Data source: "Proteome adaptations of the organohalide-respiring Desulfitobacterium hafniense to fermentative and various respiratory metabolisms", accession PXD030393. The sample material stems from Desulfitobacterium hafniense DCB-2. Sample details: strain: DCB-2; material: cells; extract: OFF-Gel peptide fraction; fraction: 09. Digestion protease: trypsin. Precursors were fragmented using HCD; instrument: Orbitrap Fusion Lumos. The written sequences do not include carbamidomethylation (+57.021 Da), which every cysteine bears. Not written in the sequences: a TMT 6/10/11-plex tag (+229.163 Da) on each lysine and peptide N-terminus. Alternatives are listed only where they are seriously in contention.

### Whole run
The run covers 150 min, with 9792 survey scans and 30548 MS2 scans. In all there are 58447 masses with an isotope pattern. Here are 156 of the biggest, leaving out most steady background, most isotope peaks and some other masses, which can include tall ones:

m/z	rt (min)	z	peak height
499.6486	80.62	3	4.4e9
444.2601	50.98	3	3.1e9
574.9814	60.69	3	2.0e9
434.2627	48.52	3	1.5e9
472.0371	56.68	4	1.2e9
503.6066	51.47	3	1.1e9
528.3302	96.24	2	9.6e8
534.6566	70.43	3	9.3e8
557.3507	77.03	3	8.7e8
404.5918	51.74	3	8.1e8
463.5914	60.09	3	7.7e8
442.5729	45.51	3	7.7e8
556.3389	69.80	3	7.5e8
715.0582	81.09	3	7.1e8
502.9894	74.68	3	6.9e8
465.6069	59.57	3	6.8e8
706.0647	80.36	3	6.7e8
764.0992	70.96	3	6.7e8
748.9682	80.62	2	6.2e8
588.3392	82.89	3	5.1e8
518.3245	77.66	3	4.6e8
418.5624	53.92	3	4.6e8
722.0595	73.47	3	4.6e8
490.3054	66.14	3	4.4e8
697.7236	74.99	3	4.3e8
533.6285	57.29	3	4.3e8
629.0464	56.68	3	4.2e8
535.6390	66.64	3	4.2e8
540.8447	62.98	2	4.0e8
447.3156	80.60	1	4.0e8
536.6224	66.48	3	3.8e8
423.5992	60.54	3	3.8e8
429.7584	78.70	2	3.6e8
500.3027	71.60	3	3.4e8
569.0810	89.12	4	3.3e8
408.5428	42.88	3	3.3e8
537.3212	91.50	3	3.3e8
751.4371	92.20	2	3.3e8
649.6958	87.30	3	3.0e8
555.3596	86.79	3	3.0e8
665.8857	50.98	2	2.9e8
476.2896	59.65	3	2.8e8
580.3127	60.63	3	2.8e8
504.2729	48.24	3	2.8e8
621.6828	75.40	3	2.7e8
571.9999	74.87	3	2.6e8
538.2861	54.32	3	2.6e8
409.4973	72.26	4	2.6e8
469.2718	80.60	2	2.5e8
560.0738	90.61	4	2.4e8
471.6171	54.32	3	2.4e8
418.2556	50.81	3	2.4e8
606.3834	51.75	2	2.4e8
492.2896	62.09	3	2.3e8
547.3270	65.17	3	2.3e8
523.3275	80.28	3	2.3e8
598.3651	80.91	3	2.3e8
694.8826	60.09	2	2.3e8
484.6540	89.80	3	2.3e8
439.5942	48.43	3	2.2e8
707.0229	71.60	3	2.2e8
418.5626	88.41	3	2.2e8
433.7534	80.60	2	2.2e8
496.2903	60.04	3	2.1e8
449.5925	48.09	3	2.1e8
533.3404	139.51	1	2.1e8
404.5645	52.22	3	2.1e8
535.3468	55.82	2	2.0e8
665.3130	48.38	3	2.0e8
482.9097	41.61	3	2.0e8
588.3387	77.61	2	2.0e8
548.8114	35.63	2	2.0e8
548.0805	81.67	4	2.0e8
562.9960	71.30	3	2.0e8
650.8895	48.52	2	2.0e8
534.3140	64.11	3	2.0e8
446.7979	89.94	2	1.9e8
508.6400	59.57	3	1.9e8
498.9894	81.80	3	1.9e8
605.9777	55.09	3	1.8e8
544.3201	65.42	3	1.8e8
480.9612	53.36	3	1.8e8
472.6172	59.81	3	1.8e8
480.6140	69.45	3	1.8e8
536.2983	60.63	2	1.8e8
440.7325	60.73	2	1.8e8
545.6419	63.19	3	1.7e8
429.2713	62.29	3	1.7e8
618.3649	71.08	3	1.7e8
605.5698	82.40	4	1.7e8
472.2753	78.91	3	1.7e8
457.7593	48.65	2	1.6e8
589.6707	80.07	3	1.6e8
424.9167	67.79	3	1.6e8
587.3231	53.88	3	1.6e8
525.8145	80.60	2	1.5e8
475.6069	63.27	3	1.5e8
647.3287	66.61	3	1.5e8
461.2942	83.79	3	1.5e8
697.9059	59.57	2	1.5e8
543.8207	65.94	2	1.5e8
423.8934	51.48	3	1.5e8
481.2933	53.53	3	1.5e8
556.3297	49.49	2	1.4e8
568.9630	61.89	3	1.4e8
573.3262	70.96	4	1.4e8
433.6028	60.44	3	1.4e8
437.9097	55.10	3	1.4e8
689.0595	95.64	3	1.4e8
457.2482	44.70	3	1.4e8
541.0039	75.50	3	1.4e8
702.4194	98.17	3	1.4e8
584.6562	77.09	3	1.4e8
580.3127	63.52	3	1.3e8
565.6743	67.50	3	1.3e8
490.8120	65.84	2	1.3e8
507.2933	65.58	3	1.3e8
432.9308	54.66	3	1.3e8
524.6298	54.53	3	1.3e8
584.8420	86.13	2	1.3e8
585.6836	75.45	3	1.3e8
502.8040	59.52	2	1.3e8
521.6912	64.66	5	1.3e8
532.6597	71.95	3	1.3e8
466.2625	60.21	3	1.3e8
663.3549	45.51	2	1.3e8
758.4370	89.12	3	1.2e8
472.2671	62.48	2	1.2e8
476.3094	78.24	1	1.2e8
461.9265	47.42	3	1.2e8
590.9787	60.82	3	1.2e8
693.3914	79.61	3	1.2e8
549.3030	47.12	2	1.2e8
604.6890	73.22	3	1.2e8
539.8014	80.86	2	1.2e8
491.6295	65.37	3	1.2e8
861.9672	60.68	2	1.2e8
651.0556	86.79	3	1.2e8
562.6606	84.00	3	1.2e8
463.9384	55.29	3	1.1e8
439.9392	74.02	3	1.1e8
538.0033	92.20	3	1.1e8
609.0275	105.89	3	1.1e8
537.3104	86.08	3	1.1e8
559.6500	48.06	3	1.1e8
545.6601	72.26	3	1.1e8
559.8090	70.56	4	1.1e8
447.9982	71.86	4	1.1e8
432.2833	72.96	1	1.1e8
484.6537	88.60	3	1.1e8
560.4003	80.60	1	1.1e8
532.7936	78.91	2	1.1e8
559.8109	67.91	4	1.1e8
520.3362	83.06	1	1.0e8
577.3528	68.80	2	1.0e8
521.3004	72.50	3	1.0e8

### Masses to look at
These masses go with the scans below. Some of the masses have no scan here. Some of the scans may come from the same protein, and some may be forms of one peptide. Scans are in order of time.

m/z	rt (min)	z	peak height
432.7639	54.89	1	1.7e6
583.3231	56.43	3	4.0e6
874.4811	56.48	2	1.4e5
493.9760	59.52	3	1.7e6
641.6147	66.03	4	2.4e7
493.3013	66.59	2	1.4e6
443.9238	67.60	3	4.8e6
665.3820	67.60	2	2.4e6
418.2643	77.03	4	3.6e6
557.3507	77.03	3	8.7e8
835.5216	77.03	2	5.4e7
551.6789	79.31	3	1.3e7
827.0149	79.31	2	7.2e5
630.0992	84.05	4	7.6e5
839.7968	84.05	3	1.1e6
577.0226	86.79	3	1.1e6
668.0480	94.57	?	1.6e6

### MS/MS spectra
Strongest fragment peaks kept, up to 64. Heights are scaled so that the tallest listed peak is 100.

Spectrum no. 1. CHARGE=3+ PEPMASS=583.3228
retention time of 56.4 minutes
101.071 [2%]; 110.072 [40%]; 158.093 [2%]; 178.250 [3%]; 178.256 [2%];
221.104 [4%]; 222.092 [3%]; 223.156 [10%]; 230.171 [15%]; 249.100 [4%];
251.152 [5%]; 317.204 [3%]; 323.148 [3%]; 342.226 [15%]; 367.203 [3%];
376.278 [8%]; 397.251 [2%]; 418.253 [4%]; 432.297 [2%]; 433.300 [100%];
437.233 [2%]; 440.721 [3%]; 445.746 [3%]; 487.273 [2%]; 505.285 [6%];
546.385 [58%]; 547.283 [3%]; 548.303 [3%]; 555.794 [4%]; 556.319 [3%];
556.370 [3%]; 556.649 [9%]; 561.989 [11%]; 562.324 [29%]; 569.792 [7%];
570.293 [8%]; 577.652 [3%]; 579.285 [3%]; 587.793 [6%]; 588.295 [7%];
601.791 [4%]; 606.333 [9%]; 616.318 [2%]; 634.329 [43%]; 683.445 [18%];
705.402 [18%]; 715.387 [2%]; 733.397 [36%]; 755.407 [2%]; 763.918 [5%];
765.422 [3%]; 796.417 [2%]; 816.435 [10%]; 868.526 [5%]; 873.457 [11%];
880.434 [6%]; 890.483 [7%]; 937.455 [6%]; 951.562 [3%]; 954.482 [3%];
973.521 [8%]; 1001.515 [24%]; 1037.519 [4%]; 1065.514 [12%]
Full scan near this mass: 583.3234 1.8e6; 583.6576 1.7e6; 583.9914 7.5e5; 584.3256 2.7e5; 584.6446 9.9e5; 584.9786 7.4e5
Sequence: STSEVM[Oxidation]GQHIGK - secure, 99%
From: UPF0340 protein Dhaf_4827 (Dhaf_4827, B8FZ70)
Marked peaks:
101.071 [2%] imm. Q; 110.072 [40%] imm. H; 158.093 [2%] ?; 178.250 [3%] ?; 178.256 [2%] ?;
221.104 [4%] ?; 222.092 [3%] ?; 223.156 [10%] internal HI-CO; 230.171 [15%] cleaved tag; 249.100 [4%] ?;
251.152 [5%] internal HI; 317.204 [3%] b1; 323.148 [3%] internal GQH; 342.226 [15%] y4++; 367.203 [3%] ?;
376.278 [8%] y1; 397.251 [2%] ?; 418.253 [4%] b2; 432.297 [2%] ?; 433.300 [100%] y2;
437.233 [2%] ?; 440.721 [3%] ?; 445.746 [3%] ?; 487.273 [2%] b3-H2O; 505.285 [6%] b3;
546.385 [58%] y3; 547.283 [3%] ?; 548.303 [3%] ?; 555.794 [4%] ?; 556.319 [3%] ?;
556.370 [3%] ?; 556.649 [9%] ?; 561.989 [11%] precursor-CH4SO+++; 562.324 [29%] ?; 569.792 [7%] ?;
570.293 [8%] ?; 577.652 [3%] precursor-NH3+++; 579.285 [3%] ?; 587.793 [6%] ?; 588.295 [7%] ?;
601.791 [4%] b9++; 606.333 [9%] a4; 616.318 [2%] b4-H2O; 634.329 [43%] b4; 683.445 [18%] y4;
705.402 [18%] a5; 715.387 [2%] b5-H2O; 733.397 [36%] b5; 755.407 [2%] ?; 763.918 [5%] ?;
765.422 [3%] ?; 796.417 [2%] ?; 816.435 [10%] b6-CH4SO; 868.526 [5%] y6; 873.457 [11%] b7-CH4SO;
880.434 [6%] b6; 890.483 [7%] ?; 937.455 [6%] b7; 951.562 [3%] y7-CH4SO; 954.482 [3%] ?;
973.521 [8%] ?; 1001.515 [24%] b8-CH4SO; 1037.519 [4%] a8; 1065.514 [12%] b8

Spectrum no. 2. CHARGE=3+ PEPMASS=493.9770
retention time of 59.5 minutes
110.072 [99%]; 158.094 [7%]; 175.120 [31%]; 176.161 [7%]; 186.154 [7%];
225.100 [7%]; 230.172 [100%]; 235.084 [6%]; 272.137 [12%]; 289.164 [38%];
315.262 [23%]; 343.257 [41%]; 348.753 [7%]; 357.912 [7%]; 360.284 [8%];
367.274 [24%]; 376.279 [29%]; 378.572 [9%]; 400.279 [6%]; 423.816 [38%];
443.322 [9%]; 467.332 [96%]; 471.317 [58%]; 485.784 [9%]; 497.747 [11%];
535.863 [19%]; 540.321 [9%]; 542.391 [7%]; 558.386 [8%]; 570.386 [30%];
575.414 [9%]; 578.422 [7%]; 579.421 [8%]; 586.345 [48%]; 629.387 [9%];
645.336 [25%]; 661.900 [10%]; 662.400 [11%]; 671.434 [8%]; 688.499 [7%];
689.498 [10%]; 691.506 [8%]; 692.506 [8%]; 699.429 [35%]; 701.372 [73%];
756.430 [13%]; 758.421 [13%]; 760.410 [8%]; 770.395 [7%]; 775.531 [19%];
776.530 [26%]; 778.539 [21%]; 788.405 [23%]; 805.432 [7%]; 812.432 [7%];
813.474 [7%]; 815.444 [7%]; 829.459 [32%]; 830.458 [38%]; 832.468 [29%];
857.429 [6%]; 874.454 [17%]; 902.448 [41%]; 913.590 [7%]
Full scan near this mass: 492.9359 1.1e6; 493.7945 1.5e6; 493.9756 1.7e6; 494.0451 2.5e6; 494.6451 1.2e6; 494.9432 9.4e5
Sequence: KHPEELLR - uncertain, 60%
From: Uroporphyrinogen decarboxylase (URO-D) domain-containing protein (Dhaf_1604, B8FPC8), if the peptide is right
Marked peaks:
110.072 [99%] imm. H; 158.094 [7%] y1-NH3; 175.120 [31%] y1; 176.161 [7%] ?; 186.154 [7%] ?;
225.100 [7%] ?; 230.172 [100%] cleaved tag; 235.084 [6%] ?; 272.137 [12%] ?; 289.164 [38%] ?;
315.262 [23%] ?; 343.257 [41%] ?; 348.753 [7%] ?; 357.912 [7%] ?; 360.284 [8%] ?;
367.274 [24%] ?; 376.279 [29%] ?; 378.572 [9%] ?; 400.279 [6%] ?; 423.816 [38%] ?;
443.322 [9%] ?; 467.332 [96%] ?; 471.317 [58%] ?; 485.784 [9%] ?; 497.747 [11%] ?;
535.863 [19%] ?; 540.321 [9%] b5++; 542.391 [7%] ?; 558.386 [8%] ?; 570.386 [30%] ?;
575.414 [9%] ?; 578.422 [7%] ?; 579.421 [8%] ?; 586.345 [48%] ?; 629.387 [9%] ?;
645.336 [25%] ?; 661.900 [10%] ?; 662.400 [11%] ?; 671.434 [8%] ?; 688.499 [7%] ?;
689.498 [10%] ?; 691.506 [8%] ?; 692.506 [8%] ?; 699.429 [35%] ?; 701.372 [73%] ?;
756.430 [13%] y6; 758.421 [13%] ?; 760.410 [8%] ?; 770.395 [7%] ?; 775.531 [19%] ?;
776.530 [26%] ?; 778.539 [21%] ?; 788.405 [23%] ?; 805.432 [7%] ?; 812.432 [7%] ?;
813.474 [7%] ?; 815.444 [7%] ?; 829.459 [32%] ?; 830.458 [38%] ?; 832.468 [29%] ?;
857.429 [6%] ?; 874.454 [17%] ?; 902.448 [41%] ?; 913.590 [7%] ?

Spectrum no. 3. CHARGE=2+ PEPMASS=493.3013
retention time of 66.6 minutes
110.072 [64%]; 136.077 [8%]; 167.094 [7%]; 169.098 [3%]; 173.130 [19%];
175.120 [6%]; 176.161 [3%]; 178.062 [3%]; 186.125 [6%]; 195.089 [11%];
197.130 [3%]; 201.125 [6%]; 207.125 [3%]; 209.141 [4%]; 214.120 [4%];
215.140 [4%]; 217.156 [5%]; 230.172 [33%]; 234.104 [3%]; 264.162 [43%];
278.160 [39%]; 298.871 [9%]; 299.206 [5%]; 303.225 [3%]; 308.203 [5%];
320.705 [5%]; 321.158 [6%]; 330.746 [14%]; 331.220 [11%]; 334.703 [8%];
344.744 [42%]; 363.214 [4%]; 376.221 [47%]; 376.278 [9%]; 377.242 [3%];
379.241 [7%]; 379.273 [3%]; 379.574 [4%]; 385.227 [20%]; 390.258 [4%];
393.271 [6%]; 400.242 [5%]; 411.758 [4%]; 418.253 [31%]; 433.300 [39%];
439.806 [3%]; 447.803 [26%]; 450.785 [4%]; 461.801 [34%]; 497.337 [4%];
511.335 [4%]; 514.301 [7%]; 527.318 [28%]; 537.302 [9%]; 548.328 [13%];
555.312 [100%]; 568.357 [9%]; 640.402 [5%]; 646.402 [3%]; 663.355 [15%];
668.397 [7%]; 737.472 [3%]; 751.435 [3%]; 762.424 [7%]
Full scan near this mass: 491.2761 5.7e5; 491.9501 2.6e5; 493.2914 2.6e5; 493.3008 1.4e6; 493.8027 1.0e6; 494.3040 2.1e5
Sequence: TSHITVV - probable, 90%
From: Large ribosomal subunit protein uL22 (rplV, B8G1X1)
Marked peaks:
110.072 [64%] imm. H; 136.077 [8%] ?; 167.094 [7%] ?; 169.098 [3%] ?; 173.130 [19%] internal TV-CO;
175.120 [6%] ?; 176.161 [3%] ?; 178.062 [3%] ?; 186.125 [6%] ?; 195.089 [11%] ?;
197.130 [3%] internal IT-H2O; 201.125 [6%] internal TV; 207.125 [3%] ?; 209.141 [4%] ?; 214.120 [4%] ?;
215.140 [4%] internal IT; 217.156 [5%] y2; 230.172 [33%] cleaved tag; 234.104 [3%] ?; 264.162 [43%] ?;
278.160 [39%] ?; 298.871 [9%] ?; 299.206 [5%] ?; 303.225 [3%] a1; 308.203 [5%] ?;
320.705 [5%] ?; 321.158 [6%] ?; 330.746 [14%] ?; 331.220 [11%] b1; 334.703 [8%] b4++;
344.744 [42%] ?; 363.214 [4%] ?; 376.221 [47%] b5-H2O++; 376.278 [9%] ?; 377.242 [3%] ?;
379.241 [7%] ?; 379.273 [3%] ?; 379.574 [4%] ?; 385.227 [20%] b5++; 390.258 [4%] a2;
393.271 [6%] ?; 400.242 [5%] b2-H2O; 411.758 [4%] ?; 418.253 [31%] b2; 433.300 [39%] ?;
439.806 [3%] ?; 447.803 [26%] ?; 450.785 [4%] ?; 461.801 [34%] ?; 497.337 [4%] ?;
511.335 [4%] ?; 514.301 [7%] ?; 527.318 [28%] a3; 537.302 [9%] b3-H2O; 548.328 [13%] ?;
555.312 [100%] b3; 568.357 [9%] ?; 640.402 [5%] a4; 646.402 [3%] ?; 663.355 [15%] ?;
668.397 [7%] b4; 737.472 [3%] ?; 751.435 [3%] b5-H2O; 762.424 [7%] ?

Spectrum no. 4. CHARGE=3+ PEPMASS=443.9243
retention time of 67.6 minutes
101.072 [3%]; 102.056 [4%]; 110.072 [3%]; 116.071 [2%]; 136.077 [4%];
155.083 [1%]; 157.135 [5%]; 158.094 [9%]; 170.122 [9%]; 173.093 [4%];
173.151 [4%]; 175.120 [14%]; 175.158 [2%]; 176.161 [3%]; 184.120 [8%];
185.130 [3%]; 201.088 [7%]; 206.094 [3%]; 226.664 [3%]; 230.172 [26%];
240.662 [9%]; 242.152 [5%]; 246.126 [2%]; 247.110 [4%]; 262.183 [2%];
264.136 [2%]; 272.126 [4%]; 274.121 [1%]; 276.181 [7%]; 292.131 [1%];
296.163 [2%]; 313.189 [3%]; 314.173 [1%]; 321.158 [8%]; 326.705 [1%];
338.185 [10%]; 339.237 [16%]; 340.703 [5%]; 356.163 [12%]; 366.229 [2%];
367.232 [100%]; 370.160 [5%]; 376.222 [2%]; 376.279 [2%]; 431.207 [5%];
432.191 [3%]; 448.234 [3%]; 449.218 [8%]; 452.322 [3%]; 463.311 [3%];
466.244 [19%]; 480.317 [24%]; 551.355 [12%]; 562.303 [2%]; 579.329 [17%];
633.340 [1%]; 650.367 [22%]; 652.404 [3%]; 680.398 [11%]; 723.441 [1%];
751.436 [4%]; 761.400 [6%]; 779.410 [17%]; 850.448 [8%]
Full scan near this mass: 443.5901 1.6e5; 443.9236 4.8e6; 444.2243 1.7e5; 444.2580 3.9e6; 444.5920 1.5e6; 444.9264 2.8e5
Sequence: HLAEALQYR - secure, 99%
From: Mg chelatase, subunit ChlI (Dhaf_3733, B8FRI9)
Marked peaks:
101.072 [3%] imm. Q; 102.056 [4%] imm. E; 110.072 [3%] imm. H; 116.071 [2%] ?; 136.077 [4%] imm. Y;
155.083 [1%] ?; 157.135 [5%] internal LA-CO; 158.094 [9%] y1-NH3; 170.122 [9%] ?; 173.093 [4%] internal AE-CO;
173.151 [4%] ?; 175.120 [14%] y1; 175.158 [2%] ?; 176.161 [3%] ?; 184.120 [8%] b1++;
185.130 [3%] internal LA; 201.088 [7%] internal AE; 206.094 [3%] ?; 226.664 [3%] ?; 230.172 [26%] cleaved tag;
240.662 [9%] b2++; 242.152 [5%] internal LQ; 246.126 [2%] ?; 247.110 [4%] ?; 262.183 [2%] ?;
264.136 [2%] internal QY-CO; 272.126 [4%] internal AEA; 274.121 [1%] ?; 276.181 [7%] b3++; 292.131 [1%] internal QY;
296.163 [2%] internal LAE-H2O; 313.189 [3%] internal ALQ; 314.173 [1%] internal LAE; 321.158 [8%] y2-NH3; 326.705 [1%] ?;
338.185 [10%] y2; 339.237 [16%] a1; 340.703 [5%] b4++; 356.163 [12%] ?; 366.229 [2%] ?;
367.232 [100%] b1; 370.160 [5%] ?; 376.222 [2%] b5++; 376.279 [2%] ?; 431.207 [5%] ?;
432.191 [3%] ?; 448.234 [3%] y3-H2O; 449.218 [8%] y3-NH3; 452.322 [3%] a2; 463.311 [3%] ?;
466.244 [19%] y3; 480.317 [24%] b2; 551.355 [12%] b3; 562.303 [2%] y4-NH3; 579.329 [17%] y4;
633.340 [1%] y5-NH3; 650.367 [22%] y5; 652.404 [3%] a4; 680.398 [11%] b4; 723.441 [1%] a5;
751.436 [4%] b5; 761.400 [6%] y6-H2O; 779.410 [17%] y6; 850.448 [8%] y7

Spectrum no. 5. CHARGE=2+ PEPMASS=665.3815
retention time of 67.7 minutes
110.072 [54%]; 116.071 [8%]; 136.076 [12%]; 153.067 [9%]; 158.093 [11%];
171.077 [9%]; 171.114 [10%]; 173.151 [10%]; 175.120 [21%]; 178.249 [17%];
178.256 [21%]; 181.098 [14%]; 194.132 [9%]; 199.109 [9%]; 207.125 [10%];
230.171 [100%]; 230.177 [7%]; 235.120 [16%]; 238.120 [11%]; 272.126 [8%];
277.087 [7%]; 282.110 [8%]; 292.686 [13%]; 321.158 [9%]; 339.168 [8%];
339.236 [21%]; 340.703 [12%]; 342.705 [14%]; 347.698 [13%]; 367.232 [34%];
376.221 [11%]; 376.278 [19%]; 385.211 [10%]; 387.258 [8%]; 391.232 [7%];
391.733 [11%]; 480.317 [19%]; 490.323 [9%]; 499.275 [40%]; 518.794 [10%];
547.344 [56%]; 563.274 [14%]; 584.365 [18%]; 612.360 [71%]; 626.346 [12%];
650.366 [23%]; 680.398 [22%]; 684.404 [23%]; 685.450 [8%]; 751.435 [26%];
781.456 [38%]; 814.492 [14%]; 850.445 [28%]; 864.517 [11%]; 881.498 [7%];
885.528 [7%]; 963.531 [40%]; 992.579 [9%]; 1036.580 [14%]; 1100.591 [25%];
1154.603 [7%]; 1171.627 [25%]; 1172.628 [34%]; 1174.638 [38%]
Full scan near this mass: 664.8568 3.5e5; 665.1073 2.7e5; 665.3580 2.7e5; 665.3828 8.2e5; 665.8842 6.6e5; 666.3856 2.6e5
The same neutral mass as scan 4, in a different charge state and at about the same time. The peaks in common include scan 4's b2, b4, b4++, b5, b5++, y1, y5 and y7.
Sequence: HLAEALQYR - secure, 99%
From: Mg chelatase, subunit ChlI (Dhaf_3733, B8FRI9)
Marked peaks:
110.072 [54%] imm. H; 116.071 [8%] ?; 136.076 [12%] imm. Y; 153.067 [9%] ?; 158.093 [11%] y1-NH3;
171.077 [9%] ?; 171.114 [10%] ?; 173.151 [10%] ?; 175.120 [21%] y1; 178.249 [17%] ?;
178.256 [21%] ?; 181.098 [14%] ?; 194.132 [9%] ?; 199.109 [9%] ?; 207.125 [10%] ?;
230.171 [100%] cleaved tag; 230.177 [7%] ?; 235.120 [16%] ?; 238.120 [11%] ?; 272.126 [8%] internal AEA;
277.087 [7%] ?; 282.110 [8%] ?; 292.686 [13%] ?; 321.158 [9%] y2-NH3; 339.168 [8%] ?;
339.236 [21%] a1; 340.703 [12%] b4++; 342.705 [14%] ?; 347.698 [13%] ?; 367.232 [34%] b1;
376.221 [11%] b5++; 376.278 [19%] ?; 385.211 [10%] internal LAEA; 387.258 [8%] ?; 391.232 [7%] ?;
391.733 [11%] ?; 480.317 [19%] b2; 490.323 [9%] ?; 499.275 [40%] ?; 518.794 [10%] ?;
547.344 [56%] ?; 563.274 [14%] ?; 584.365 [18%] ?; 612.360 [71%] ?; 626.346 [12%] ?;
650.366 [23%] y5; 680.398 [22%] b4; 684.404 [23%] ?; 685.450 [8%] ?; 751.435 [26%] b5;
781.456 [38%] ?; 814.492 [14%] ?; 850.445 [28%] y7; 864.517 [11%] b6; 881.498 [7%] ?;
885.528 [7%] ?; 963.531 [40%] y8; 992.579 [9%] b7; 1036.580 [14%] ?; 1100.591 [25%] ?;
1154.603 [7%] ?; 1171.627 [25%] ?; 1172.628 [34%] ?; 1174.638 [38%] ?

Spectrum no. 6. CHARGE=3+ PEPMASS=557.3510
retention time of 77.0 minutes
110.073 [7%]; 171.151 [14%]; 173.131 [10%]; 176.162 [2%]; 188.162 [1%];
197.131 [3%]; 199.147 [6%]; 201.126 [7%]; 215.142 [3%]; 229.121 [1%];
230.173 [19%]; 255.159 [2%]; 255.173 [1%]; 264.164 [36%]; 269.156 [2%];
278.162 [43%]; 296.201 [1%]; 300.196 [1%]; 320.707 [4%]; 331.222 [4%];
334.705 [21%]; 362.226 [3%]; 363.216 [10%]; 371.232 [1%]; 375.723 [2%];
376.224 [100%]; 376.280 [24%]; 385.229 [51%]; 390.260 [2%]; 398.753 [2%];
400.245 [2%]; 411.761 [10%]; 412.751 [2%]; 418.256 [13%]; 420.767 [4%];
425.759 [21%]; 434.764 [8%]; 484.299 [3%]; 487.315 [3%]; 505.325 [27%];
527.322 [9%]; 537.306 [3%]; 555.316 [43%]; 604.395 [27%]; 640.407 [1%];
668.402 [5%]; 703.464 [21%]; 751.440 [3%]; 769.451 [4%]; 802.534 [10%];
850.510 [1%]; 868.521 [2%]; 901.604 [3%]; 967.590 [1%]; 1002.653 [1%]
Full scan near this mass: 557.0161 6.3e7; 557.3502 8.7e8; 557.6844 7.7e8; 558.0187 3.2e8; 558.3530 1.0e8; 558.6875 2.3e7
Relative to scan 3, this peptide measures about 684.44 Da heavier. Shared peaks include scan 3's b1, b2, b3, b4, b4++ and b5++. Shifted by that mass: scan 3's y2 to 901.604 (y6 here).
Sequence: TSHITVVVVEK - secure, 99%
From: Large ribosomal subunit protein uL22 (rplV, B8G1X1)
Marked peaks:
110.073 [7%] imm. H; 171.151 [14%] internal VV-CO; 173.131 [10%] internal TV-CO; 176.162 [2%] ?; 188.162 [1%] ?;
197.131 [3%] internal IT-H2O; 199.147 [6%] internal VV; 201.126 [7%] internal TV; 215.142 [3%] internal IT; 229.121 [1%] internal VE;
230.173 [19%] cleaved tag; 255.159 [2%] ?; 255.173 [1%] ?; 264.164 [36%] ?; 269.156 [2%] b3-H2O++;
278.162 [43%] b3++; 296.201 [1%] ?; 300.196 [1%] internal TVV; 320.707 [4%] ?; 331.222 [4%] b1;
334.705 [21%] b4++; 362.226 [3%] ?; 363.216 [10%] ?; 371.232 [1%] ?; 375.723 [2%] ?;
376.224 [100%] b5-H2O++; 376.280 [24%] y1; 385.229 [51%] b5++; 390.260 [2%] a2; 398.753 [2%] ?;
400.245 [2%] b2-H2O; 411.761 [10%] ?; 412.751 [2%] ?; 418.256 [13%] b2; 420.767 [4%] ?;
425.759 [21%] b6-H2O++; 434.764 [8%] b6++; 484.299 [3%] b7++; 487.315 [3%] y2-H2O; 505.325 [27%] y2;
527.322 [9%] a3; 537.306 [3%] b3-H2O; 555.316 [43%] b3; 604.395 [27%] y3; 640.407 [1%] a4;
668.402 [5%] b4; 703.464 [21%] y4; 751.440 [3%] b5-H2O; 769.451 [4%] b5; 802.534 [10%] y5;
850.510 [1%] b6-H2O; 868.521 [2%] b6; 901.604 [3%] y6; 967.590 [1%] b7; 1002.653 [1%] y7

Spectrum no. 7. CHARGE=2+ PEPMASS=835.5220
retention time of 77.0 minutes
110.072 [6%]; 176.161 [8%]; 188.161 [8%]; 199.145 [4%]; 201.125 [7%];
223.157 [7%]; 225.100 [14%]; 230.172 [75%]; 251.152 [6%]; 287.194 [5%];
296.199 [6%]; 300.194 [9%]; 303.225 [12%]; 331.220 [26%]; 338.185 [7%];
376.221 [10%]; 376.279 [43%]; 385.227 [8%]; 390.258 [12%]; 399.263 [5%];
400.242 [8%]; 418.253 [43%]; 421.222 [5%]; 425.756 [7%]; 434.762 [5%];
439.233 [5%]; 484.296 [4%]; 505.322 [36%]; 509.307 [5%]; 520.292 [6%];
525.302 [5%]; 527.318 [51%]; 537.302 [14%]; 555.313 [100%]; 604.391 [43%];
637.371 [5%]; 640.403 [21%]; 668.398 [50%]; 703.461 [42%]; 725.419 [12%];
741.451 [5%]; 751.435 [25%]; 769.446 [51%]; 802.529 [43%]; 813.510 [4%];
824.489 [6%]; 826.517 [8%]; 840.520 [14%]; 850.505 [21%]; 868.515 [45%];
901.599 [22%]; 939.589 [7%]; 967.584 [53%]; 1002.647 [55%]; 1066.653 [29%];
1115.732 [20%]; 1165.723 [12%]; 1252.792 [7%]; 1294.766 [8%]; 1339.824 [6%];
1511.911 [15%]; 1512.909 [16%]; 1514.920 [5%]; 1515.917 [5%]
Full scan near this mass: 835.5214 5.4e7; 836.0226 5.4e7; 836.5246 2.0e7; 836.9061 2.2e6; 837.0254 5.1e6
The same neutral mass as scan 6, at another charge and at about the same time. The peaks in common include scan 6's b7++, y1, y2, y3, y4, y5, y6 and y7.
Sequence: TSHITVVVVEK - secure, 99%
From: Large ribosomal subunit protein uL22 (rplV, B8G1X1)
Marked peaks:
110.072 [6%] imm. H; 176.161 [8%] ?; 188.161 [8%] ?; 199.145 [4%] internal VV; 201.125 [7%] internal TV;
223.157 [7%] internal HI-CO; 225.100 [14%] internal SH; 230.172 [75%] cleaved tag; 251.152 [6%] internal HI; 287.194 [5%] ?;
296.199 [6%] ?; 300.194 [9%] internal TVV; 303.225 [12%] a1; 331.220 [26%] b1; 338.185 [7%] internal SHI;
376.221 [10%] b5-H2O++; 376.279 [43%] y1; 385.227 [8%] b5++; 390.258 [12%] a2; 399.263 [5%] internal TVVV;
400.242 [8%] b2-H2O; 418.253 [43%] b2; 421.222 [5%] ?; 425.756 [7%] b6-H2O++; 434.762 [5%] b6++;
439.233 [5%] internal SHIT; 484.296 [4%] b7++; 505.322 [36%] y2; 509.307 [5%] ?; 520.292 [6%] ?;
525.302 [5%] ?; 527.318 [51%] a3; 537.302 [14%] b3-H2O; 555.313 [100%] b3; 604.391 [43%] y3;
637.371 [5%] ?; 640.403 [21%] a4; 668.398 [50%] b4; 703.461 [42%] y4; 725.419 [12%] ?;
741.451 [5%] a5; 751.435 [25%] b5-H2O; 769.446 [51%] b5; 802.529 [43%] y5; 813.510 [4%] ?;
824.489 [6%] ?; 826.517 [8%] precursor-H2O++; 840.520 [14%] a6; 850.505 [21%] b6-H2O; 868.515 [45%] b6;
901.599 [22%] y6; 939.589 [7%] a7; 967.584 [53%] b7; 1002.647 [55%] y7; 1066.653 [29%] b8;
1115.732 [20%] y8; 1165.723 [12%] b9; 1252.792 [7%] y9; 1294.766 [8%] b10; 1339.824 [6%] y10;
1511.911 [15%] ?; 1512.909 [16%] ?; 1514.920 [5%] ?; 1515.917 [5%] ?

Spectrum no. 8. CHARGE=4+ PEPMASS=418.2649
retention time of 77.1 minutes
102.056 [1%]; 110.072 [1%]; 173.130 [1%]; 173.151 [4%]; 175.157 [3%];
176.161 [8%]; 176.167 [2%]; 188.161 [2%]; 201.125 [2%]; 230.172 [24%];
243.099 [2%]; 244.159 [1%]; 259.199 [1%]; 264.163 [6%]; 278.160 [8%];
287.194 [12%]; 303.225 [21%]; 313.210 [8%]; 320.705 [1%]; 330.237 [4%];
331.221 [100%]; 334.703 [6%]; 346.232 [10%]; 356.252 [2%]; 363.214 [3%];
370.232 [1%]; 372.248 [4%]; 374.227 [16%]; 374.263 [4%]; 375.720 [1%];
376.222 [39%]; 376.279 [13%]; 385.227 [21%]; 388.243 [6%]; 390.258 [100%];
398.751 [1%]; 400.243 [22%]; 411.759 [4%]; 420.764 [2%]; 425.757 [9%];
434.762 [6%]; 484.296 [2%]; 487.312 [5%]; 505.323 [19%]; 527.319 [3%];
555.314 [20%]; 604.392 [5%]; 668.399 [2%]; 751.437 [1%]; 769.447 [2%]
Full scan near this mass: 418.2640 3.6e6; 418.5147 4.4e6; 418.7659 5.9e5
Same neutral mass as scan 6, at another charge and at about the same time. The peaks in common include that scan's b4++, b5, b5++, b6++, b7++, y1, y2 and y3.
Sequence: TSHITVVVVEK - secure, 99%
From: Large ribosomal subunit protein uL22 (rplV, B8G1X1)
Marked peaks:
102.056 [1%] imm. E; 110.072 [1%] imm. H; 173.130 [1%] internal TV-CO; 173.151 [4%] ?; 175.157 [3%] ?;
176.161 [8%] ?; 176.167 [2%] ?; 188.161 [2%] ?; 201.125 [2%] internal TV; 230.172 [24%] cleaved tag;
243.099 [2%] ?; 244.159 [1%] y2-H2O++; 259.199 [1%] ?; 264.163 [6%] ?; 278.160 [8%] b3++;
287.194 [12%] ?; 303.225 [21%] a1; 313.210 [8%] ?; 320.705 [1%] ?; 330.237 [4%] ?;
331.221 [100%] b1; 334.703 [6%] b4++; 346.232 [10%] ?; 356.252 [2%] ?; 363.214 [3%] ?;
370.232 [1%] ?; 372.248 [4%] ?; 374.227 [16%] ?; 374.263 [4%] ?; 375.720 [1%] ?;
376.222 [39%] b5-H2O++; 376.279 [13%] y1; 385.227 [21%] b5++; 388.243 [6%] ?; 390.258 [100%] a2;
398.751 [1%] ?; 400.243 [22%] b2-H2O; 411.759 [4%] ?; 420.764 [2%] ?; 425.757 [9%] b6-H2O++;
434.762 [6%] b6++; 484.296 [2%] b7++; 487.312 [5%] y2-H2O; 505.323 [19%] y2; 527.319 [3%] a3;
555.314 [20%] b3; 604.392 [5%] y3; 668.399 [2%] b4; 751.437 [1%] b5-H2O; 769.447 [2%] b5

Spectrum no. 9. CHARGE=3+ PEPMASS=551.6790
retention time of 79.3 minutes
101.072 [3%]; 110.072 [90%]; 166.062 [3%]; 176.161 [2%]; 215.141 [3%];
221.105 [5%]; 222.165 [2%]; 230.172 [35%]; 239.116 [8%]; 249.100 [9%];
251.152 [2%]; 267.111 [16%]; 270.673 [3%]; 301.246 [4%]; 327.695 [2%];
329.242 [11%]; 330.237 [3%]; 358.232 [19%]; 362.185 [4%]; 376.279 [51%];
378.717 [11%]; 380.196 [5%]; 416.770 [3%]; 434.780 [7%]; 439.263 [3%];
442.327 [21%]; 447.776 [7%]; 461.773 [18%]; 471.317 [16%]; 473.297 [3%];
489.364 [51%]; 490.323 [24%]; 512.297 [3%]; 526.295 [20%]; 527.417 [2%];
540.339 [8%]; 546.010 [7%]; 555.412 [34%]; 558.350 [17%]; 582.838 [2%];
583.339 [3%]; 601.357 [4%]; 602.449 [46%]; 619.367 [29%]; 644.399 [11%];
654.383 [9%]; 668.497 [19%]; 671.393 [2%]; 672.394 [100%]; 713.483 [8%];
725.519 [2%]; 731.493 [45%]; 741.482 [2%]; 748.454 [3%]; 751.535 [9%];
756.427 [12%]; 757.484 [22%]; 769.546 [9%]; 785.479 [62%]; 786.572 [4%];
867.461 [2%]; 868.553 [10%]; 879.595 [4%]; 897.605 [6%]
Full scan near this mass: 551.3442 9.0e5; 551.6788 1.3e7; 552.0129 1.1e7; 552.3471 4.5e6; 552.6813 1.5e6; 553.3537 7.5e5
Sequence: QISNIHEIIK - secure, 99%
From: Transcriptional regulator, XRE family (Dhaf_2022, B8FRE4)
Marked peaks:
101.072 [3%] imm. Q; 110.072 [90%] imm. H; 166.062 [3%] ?; 176.161 [2%] ?; 215.141 [3%] ?;
221.105 [5%] ?; 222.165 [2%] ?; 230.172 [35%] cleaved tag; 239.116 [8%] internal HE-CO; 249.100 [9%] internal HE-H2O;
251.152 [2%] internal IH; 267.111 [16%] internal HE; 270.673 [3%] ?; 301.246 [4%] ?; 327.695 [2%] ?;
329.242 [11%] ?; 330.237 [3%] a1; 358.232 [19%] b1; 362.185 [4%] internal IHE-H2O; 376.279 [51%] y1;
378.717 [11%] ?; 380.196 [5%] internal IHE; 416.770 [3%] ?; 434.780 [7%] y5++; 439.263 [3%] ?;
442.327 [21%] ?; 447.776 [7%] ?; 461.773 [18%] b6++; 471.317 [16%] b2; 473.297 [3%] ?;
489.364 [51%] y2; 490.323 [24%] ?; 512.297 [3%] ?; 526.295 [20%] b7++; 527.417 [2%] ?;
540.339 [8%] b3-H2O; 546.010 [7%] ?; 555.412 [34%] ?; 558.350 [17%] b3; 582.838 [2%] b8++;
583.339 [3%] ?; 601.357 [4%] ?; 602.449 [46%] y3; 619.367 [29%] ?; 644.399 [11%] a4;
654.383 [9%] b4-H2O; 668.497 [19%] ?; 671.393 [2%] ?; 672.394 [100%] b4; 713.483 [8%] y4-H2O;
725.519 [2%] ?; 731.493 [45%] y4; 741.482 [2%] ?; 748.454 [3%] ?; 751.535 [9%] ?;
756.427 [12%] ?; 757.484 [22%] a5; 769.546 [9%] ?; 785.479 [62%] b5; 786.572 [4%] ?;
867.461 [2%] ?; 868.553 [10%] y5; 879.595 [4%] ?; 897.605 [6%] ?

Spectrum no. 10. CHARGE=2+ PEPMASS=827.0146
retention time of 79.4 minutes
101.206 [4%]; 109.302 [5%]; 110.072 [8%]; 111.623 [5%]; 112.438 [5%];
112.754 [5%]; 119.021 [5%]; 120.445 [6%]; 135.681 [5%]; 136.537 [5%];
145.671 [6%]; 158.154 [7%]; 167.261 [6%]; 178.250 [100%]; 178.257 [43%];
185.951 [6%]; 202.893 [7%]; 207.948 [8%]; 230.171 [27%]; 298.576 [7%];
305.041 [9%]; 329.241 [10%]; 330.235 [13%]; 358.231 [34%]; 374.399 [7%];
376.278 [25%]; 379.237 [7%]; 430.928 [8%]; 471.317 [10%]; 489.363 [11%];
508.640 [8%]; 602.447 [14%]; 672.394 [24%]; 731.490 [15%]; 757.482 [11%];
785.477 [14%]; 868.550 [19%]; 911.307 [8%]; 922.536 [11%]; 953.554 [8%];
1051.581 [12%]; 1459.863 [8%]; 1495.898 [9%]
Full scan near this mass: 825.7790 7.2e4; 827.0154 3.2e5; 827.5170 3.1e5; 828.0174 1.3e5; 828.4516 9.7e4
The same neutral mass as scan 9, at another charge and at about the same time. Shared peaks include scan 9's b2, b4, b5, y1, y2, y3, y4 and y5.
Sequence: QISNIHEIIK - secure, 99%
From: Transcriptional regulator, XRE family (Dhaf_2022, B8FRE4)
Marked peaks:
101.206 [4%] ?; 109.302 [5%] ?; 110.072 [8%] imm. H; 111.623 [5%] ?; 112.438 [5%] ?;
112.754 [5%] ?; 119.021 [5%] ?; 120.445 [6%] ?; 135.681 [5%] ?; 136.537 [5%] ?;
145.671 [6%] ?; 158.154 [7%] ?; 167.261 [6%] ?; 178.250 [100%] ?; 178.257 [43%] ?;
185.951 [6%] ?; 202.893 [7%] ?; 207.948 [8%] ?; 230.171 [27%] cleaved tag; 298.576 [7%] ?;
305.041 [9%] ?; 329.241 [10%] ?; 330.235 [13%] a1; 358.231 [34%] b1; 374.399 [7%] ?;
376.278 [25%] y1; 379.237 [7%] ?; 430.928 [8%] ?; 471.317 [10%] b2; 489.363 [11%] y2;
508.640 [8%] ?; 602.447 [14%] y3; 672.394 [24%] b4; 731.490 [15%] y4; 757.482 [11%] a5;
785.477 [14%] b5; 868.550 [19%] y5; 911.307 [8%] ?; 922.536 [11%] b6; 953.554 [8%] ?;
1051.581 [12%] b7; 1459.863 [8%] ?; 1495.898 [9%] ?

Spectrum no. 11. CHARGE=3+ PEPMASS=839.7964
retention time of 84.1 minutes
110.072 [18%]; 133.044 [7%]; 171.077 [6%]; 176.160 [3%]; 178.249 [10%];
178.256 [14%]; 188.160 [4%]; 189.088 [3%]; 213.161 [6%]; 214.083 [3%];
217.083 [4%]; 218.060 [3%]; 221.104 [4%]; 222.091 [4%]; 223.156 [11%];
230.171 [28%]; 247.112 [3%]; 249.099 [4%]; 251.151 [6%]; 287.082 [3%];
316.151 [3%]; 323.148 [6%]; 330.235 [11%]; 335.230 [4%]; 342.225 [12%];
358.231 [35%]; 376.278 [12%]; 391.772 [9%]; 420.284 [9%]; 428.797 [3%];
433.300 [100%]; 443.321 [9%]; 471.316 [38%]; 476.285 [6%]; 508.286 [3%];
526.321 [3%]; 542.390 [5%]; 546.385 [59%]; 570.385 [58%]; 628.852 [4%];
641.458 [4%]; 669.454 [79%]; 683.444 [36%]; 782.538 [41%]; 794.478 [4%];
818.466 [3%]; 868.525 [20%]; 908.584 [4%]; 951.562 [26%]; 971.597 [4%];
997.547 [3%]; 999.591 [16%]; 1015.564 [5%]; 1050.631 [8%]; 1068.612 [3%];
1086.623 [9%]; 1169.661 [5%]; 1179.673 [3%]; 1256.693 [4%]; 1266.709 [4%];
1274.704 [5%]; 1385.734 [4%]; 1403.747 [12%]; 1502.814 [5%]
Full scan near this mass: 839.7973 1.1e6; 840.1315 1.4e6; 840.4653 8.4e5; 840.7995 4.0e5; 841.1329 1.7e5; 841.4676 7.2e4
Relative to scan 1, the neutral mass is about 769.42 Da heavier. The peaks in common include that scan's y1, y2, y3, y4, y4++ and y6. Moved by the same mass: that scan's b1 to 1086.623 (b8 here), b3 to 1274.704 (b10 here), b4 to 1403.747 (b11 here), b5 to 1502.814 (b12 here).
Sequence: QIVVLGCSTSEVM[Oxidation]GQHIGK - secure, 99%
From: UPF0340 protein Dhaf_4827 (Dhaf_4827, B8FZ70)
Marked peaks:
110.072 [18%] imm. H; 133.044 [7%] imm. C(cam); 171.077 [6%] internal ST-H2O; 176.160 [3%] ?; 178.249 [10%] ?;
178.256 [14%] ?; 188.160 [4%] ?; 189.088 [3%] internal ST; 213.161 [6%] internal IV; 214.083 [3%] ?;
217.083 [4%] internal SE; 218.060 [3%] internal GC; 221.104 [4%] ?; 222.091 [4%] ?; 223.156 [11%] internal HI-CO;
230.171 [28%] cleaved tag; 247.112 [3%] internal VM[Oxidation]; 249.099 [4%] ?; 251.151 [6%] internal HI; 287.082 [3%] ?;
316.151 [3%] internal SEV; 323.148 [6%] internal GQH; 330.235 [11%] a1; 335.230 [4%] ?; 342.225 [12%] y4++;
358.231 [35%] b1; 376.278 [12%] y1; 391.772 [9%] ?; 420.284 [9%] ?; 428.797 [3%] ?;
433.300 [100%] y2; 443.321 [9%] a2; 471.316 [38%] b2; 476.285 [6%] y7-CH4SO++; 508.286 [3%] y7++;
526.321 [3%] ?; 542.390 [5%] a3; 546.385 [59%] y3; 570.385 [58%] b3; 628.852 [4%] ?;
641.458 [4%] a4; 669.454 [79%] b4; 683.444 [36%] y4; 782.538 [41%] b5; 794.478 [4%] y5-NH3;
818.466 [3%] precursor-CH4SO+++; 868.525 [20%] y6; 908.584 [4%] ?; 951.562 [26%] y7-CH4SO; 971.597 [4%] a7;
997.547 [3%] ?; 999.591 [16%] b7; 1015.564 [5%] y7; 1050.631 [8%] y8-CH4SO; 1068.612 [3%] b8-H2O;
1086.623 [9%] b8; 1169.661 [5%] b9-H2O; 1179.673 [3%] y9-CH4SO; 1256.693 [4%] b10-H2O; 1266.709 [4%] y10-CH4SO;
1274.704 [5%] b10; 1385.734 [4%] b11-H2O; 1403.747 [12%] b11; 1502.814 [5%] b12

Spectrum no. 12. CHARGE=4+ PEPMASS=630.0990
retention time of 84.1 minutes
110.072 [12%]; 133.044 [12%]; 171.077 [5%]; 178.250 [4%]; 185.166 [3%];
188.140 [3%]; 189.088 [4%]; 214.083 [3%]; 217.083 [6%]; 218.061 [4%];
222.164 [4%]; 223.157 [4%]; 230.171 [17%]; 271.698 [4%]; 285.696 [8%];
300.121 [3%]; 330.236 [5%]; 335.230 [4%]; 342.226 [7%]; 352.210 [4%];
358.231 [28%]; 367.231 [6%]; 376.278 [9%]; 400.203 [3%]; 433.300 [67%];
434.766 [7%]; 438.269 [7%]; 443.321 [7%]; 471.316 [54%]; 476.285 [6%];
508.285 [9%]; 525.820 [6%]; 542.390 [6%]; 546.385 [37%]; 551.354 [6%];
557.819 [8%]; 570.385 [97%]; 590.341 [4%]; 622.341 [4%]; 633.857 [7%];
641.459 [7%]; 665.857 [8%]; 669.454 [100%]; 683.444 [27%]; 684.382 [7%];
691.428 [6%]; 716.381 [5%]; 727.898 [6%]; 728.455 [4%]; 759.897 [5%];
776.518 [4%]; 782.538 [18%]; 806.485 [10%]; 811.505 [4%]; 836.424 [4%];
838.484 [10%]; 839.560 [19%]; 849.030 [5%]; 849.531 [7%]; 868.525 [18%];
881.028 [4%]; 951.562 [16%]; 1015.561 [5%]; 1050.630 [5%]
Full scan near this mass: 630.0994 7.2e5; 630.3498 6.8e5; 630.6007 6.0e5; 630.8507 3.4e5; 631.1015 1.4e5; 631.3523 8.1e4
Same neutral mass as scan 11, in a different charge state and at about the same time. Shared peaks include scan 11's y1, y2, y3, y4, y4++, y6, y7 and y7++.
Sequence: QIVVLGCSTSEVM[Oxidation]GQHIGK - secure, 99%
From: UPF0340 protein Dhaf_4827 (Dhaf_4827, B8FZ70)
Marked peaks:
110.072 [12%] imm. H; 133.044 [12%] imm. C(cam); 171.077 [5%] internal ST-H2O; 178.250 [4%] ?; 185.166 [3%] ?;
188.140 [3%] ?; 189.088 [4%] internal ST; 214.083 [3%] ?; 217.083 [6%] internal SE; 218.061 [4%] internal GC;
222.164 [4%] ?; 223.157 [4%] ?; 230.171 [17%] cleaved tag; 271.698 [4%] ?; 285.696 [8%] ?;
300.121 [3%] ?; 330.236 [5%] a1; 335.230 [4%] ?; 342.226 [7%] y4++; 352.210 [4%] ?;
358.231 [28%] b1; 367.231 [6%] ?; 376.278 [9%] y1; 400.203 [3%] ?; 433.300 [67%] y2;
434.766 [7%] y6++; 438.269 [7%] ?; 443.321 [7%] a2; 471.316 [54%] b2; 476.285 [6%] y7-CH4SO++;
508.285 [9%] y7++; 525.820 [6%] y8-CH4SO++; 542.390 [6%] a3; 546.385 [37%] y3; 551.354 [6%] ?;
557.819 [8%] y8++; 570.385 [97%] b3; 590.341 [4%] y9-CH4SO++; 622.341 [4%] y9++; 633.857 [7%] y10-CH4SO++;
641.459 [7%] a4; 665.857 [8%] y10++; 669.454 [100%] b4; 683.444 [27%] y4; 684.382 [7%] y11-CH4SO++;
691.428 [6%] ?; 716.381 [5%] y11++; 727.898 [6%] y12-CH4SO++; 728.455 [4%] ?; 759.897 [5%] y12++;
776.518 [4%] ?; 782.538 [18%] b5; 806.485 [10%] ?; 811.505 [4%] y5; 836.424 [4%] ?;
838.484 [10%] ?; 839.560 [19%] b6; 849.030 [5%] ?; 849.531 [7%] ?; 868.525 [18%] y6;
881.028 [4%] ?; 951.562 [16%] y7-CH4SO; 1015.561 [5%] y7; 1050.630 [5%] y8-CH4SO

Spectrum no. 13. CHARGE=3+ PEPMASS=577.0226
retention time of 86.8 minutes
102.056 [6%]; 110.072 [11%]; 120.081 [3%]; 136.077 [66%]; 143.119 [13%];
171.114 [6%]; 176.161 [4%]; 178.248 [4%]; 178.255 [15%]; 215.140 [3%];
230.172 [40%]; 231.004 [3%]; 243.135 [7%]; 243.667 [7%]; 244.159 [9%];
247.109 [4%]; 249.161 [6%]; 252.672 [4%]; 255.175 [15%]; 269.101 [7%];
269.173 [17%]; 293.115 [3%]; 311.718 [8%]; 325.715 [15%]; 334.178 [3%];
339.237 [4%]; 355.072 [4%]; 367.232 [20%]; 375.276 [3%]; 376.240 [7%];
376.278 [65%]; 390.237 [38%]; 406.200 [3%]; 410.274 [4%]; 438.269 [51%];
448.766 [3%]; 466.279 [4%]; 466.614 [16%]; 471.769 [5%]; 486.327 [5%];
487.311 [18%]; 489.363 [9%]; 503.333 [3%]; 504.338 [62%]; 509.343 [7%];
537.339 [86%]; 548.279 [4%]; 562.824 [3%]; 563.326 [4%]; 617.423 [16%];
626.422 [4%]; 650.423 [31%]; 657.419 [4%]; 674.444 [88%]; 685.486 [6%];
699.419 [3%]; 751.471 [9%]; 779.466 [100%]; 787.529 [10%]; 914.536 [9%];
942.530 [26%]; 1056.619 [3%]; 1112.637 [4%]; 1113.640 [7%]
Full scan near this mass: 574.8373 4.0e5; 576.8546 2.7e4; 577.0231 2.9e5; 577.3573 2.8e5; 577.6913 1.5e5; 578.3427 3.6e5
Sequence: HAVIEYIGLQK - secure, 99%
From: Transcriptional regulator, XRE family (Dhaf_3466, B8FQ23)
Marked peaks:
102.056 [6%] imm. E; 110.072 [11%] imm. H; 120.081 [3%] ?; 136.077 [66%] imm. Y; 143.119 [13%] internal AV-CO;
171.114 [6%] internal AV; 176.161 [4%] ?; 178.248 [4%] ?; 178.255 [15%] ?; 215.140 [3%] internal IE-CO;
230.172 [40%] cleaved tag; 231.004 [3%] ?; 243.135 [7%] internal IE; 243.667 [7%] ?; 244.159 [9%] y2-NH3++;
247.109 [4%] ?; 249.161 [6%] ?; 252.672 [4%] y2++; 255.175 [15%] ?; 269.101 [7%] ?;
269.173 [17%] b3++; 293.115 [3%] internal EY; 311.718 [8%] ?; 325.715 [15%] b4++; 334.178 [3%] internal YIG;
339.237 [4%] a1; 355.072 [4%] ?; 367.232 [20%] b1; 375.276 [3%] ?; 376.240 [7%] ?;
376.278 [65%] y1; 390.237 [38%] b5++; 406.200 [3%] internal IEY; 410.274 [4%] a2; 438.269 [51%] b2;
448.766 [3%] ?; 466.279 [4%] ?; 466.614 [16%] ?; 471.769 [5%] b6++; 486.327 [5%] y2-H2O;
487.311 [18%] y2-NH3; 489.363 [9%] ?; 503.333 [3%] ?; 504.338 [62%] y2; 509.343 [7%] a3;
537.339 [86%] b3; 548.279 [4%] ?; 562.824 [3%] ?; 563.326 [4%] ?; 617.423 [16%] y3;
626.422 [4%] ?; 650.423 [31%] b4; 657.419 [4%] y4-NH3; 674.444 [88%] y4; 685.486 [6%] ?;
699.419 [3%] ?; 751.471 [9%] a5; 779.466 [100%] b5; 787.529 [10%] y5; 914.536 [9%] a6;
942.530 [26%] b6; 1056.619 [3%] ?; 1112.637 [4%] b8; 1113.640 [7%] ?

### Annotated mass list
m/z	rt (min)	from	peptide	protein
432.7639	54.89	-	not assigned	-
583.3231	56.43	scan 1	STSEVM[Oxidation]GQHIGK	UPF0340 protein Dhaf_4827 (B8FZ70)
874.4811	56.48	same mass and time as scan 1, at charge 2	STSEVM[Oxidation]GQHIGK	UPF0340 protein Dhaf_4827 (B8FZ70)
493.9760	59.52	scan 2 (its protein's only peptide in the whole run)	KHPEELLR (uncertain)	Uroporphyrinogen decarboxylase (URO-D) domain-containing protein (B8FPC8), if the peptide is right (rests on one peptide)
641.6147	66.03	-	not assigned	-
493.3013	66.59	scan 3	TSHITVV	rplV
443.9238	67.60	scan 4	HLAEALQYR	Mg chelatase, subunit ChlI (B8FRI9)
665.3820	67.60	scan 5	HLAEALQYR	Mg chelatase, subunit ChlI (B8FRI9)
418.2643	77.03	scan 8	TSHITVVVVEK	rplV
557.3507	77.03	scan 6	TSHITVVVVEK	rplV
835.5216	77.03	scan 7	TSHITVVVVEK	rplV
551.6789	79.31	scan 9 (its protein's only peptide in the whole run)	QISNIHEIIK	Transcriptional regulator, XRE family (B8FRE4) (rests on one peptide)
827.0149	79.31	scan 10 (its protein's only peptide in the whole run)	QISNIHEIIK	Transcriptional regulator, XRE family (B8FRE4) (rests on one peptide)
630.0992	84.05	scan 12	QIVVLGCSTSEVM[Oxidation]GQHIGK	UPF0340 protein Dhaf_4827 (B8FZ70)
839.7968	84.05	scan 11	QIVVLGCSTSEVM[Oxidation]GQHIGK	UPF0340 protein Dhaf_4827 (B8FZ70)
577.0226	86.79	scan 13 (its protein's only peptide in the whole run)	HAVIEYIGLQK	Transcriptional regulator, XRE family (B8FQ23) (rests on one peptide)
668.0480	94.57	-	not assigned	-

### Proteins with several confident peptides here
- Scans 1, 11 and 12: 2 peptides of UPF0340 protein Dhaf_4827 (Dhaf_4827, B8FZ70). These scans cover residues 27-45 of its 182 residues.
- Scans 3, 6, 7 and 8: 2 peptides of Large ribosomal subunit protein uL22 (rplV, B8G1X1). These scans cover residues 101-111 of its 114 residues.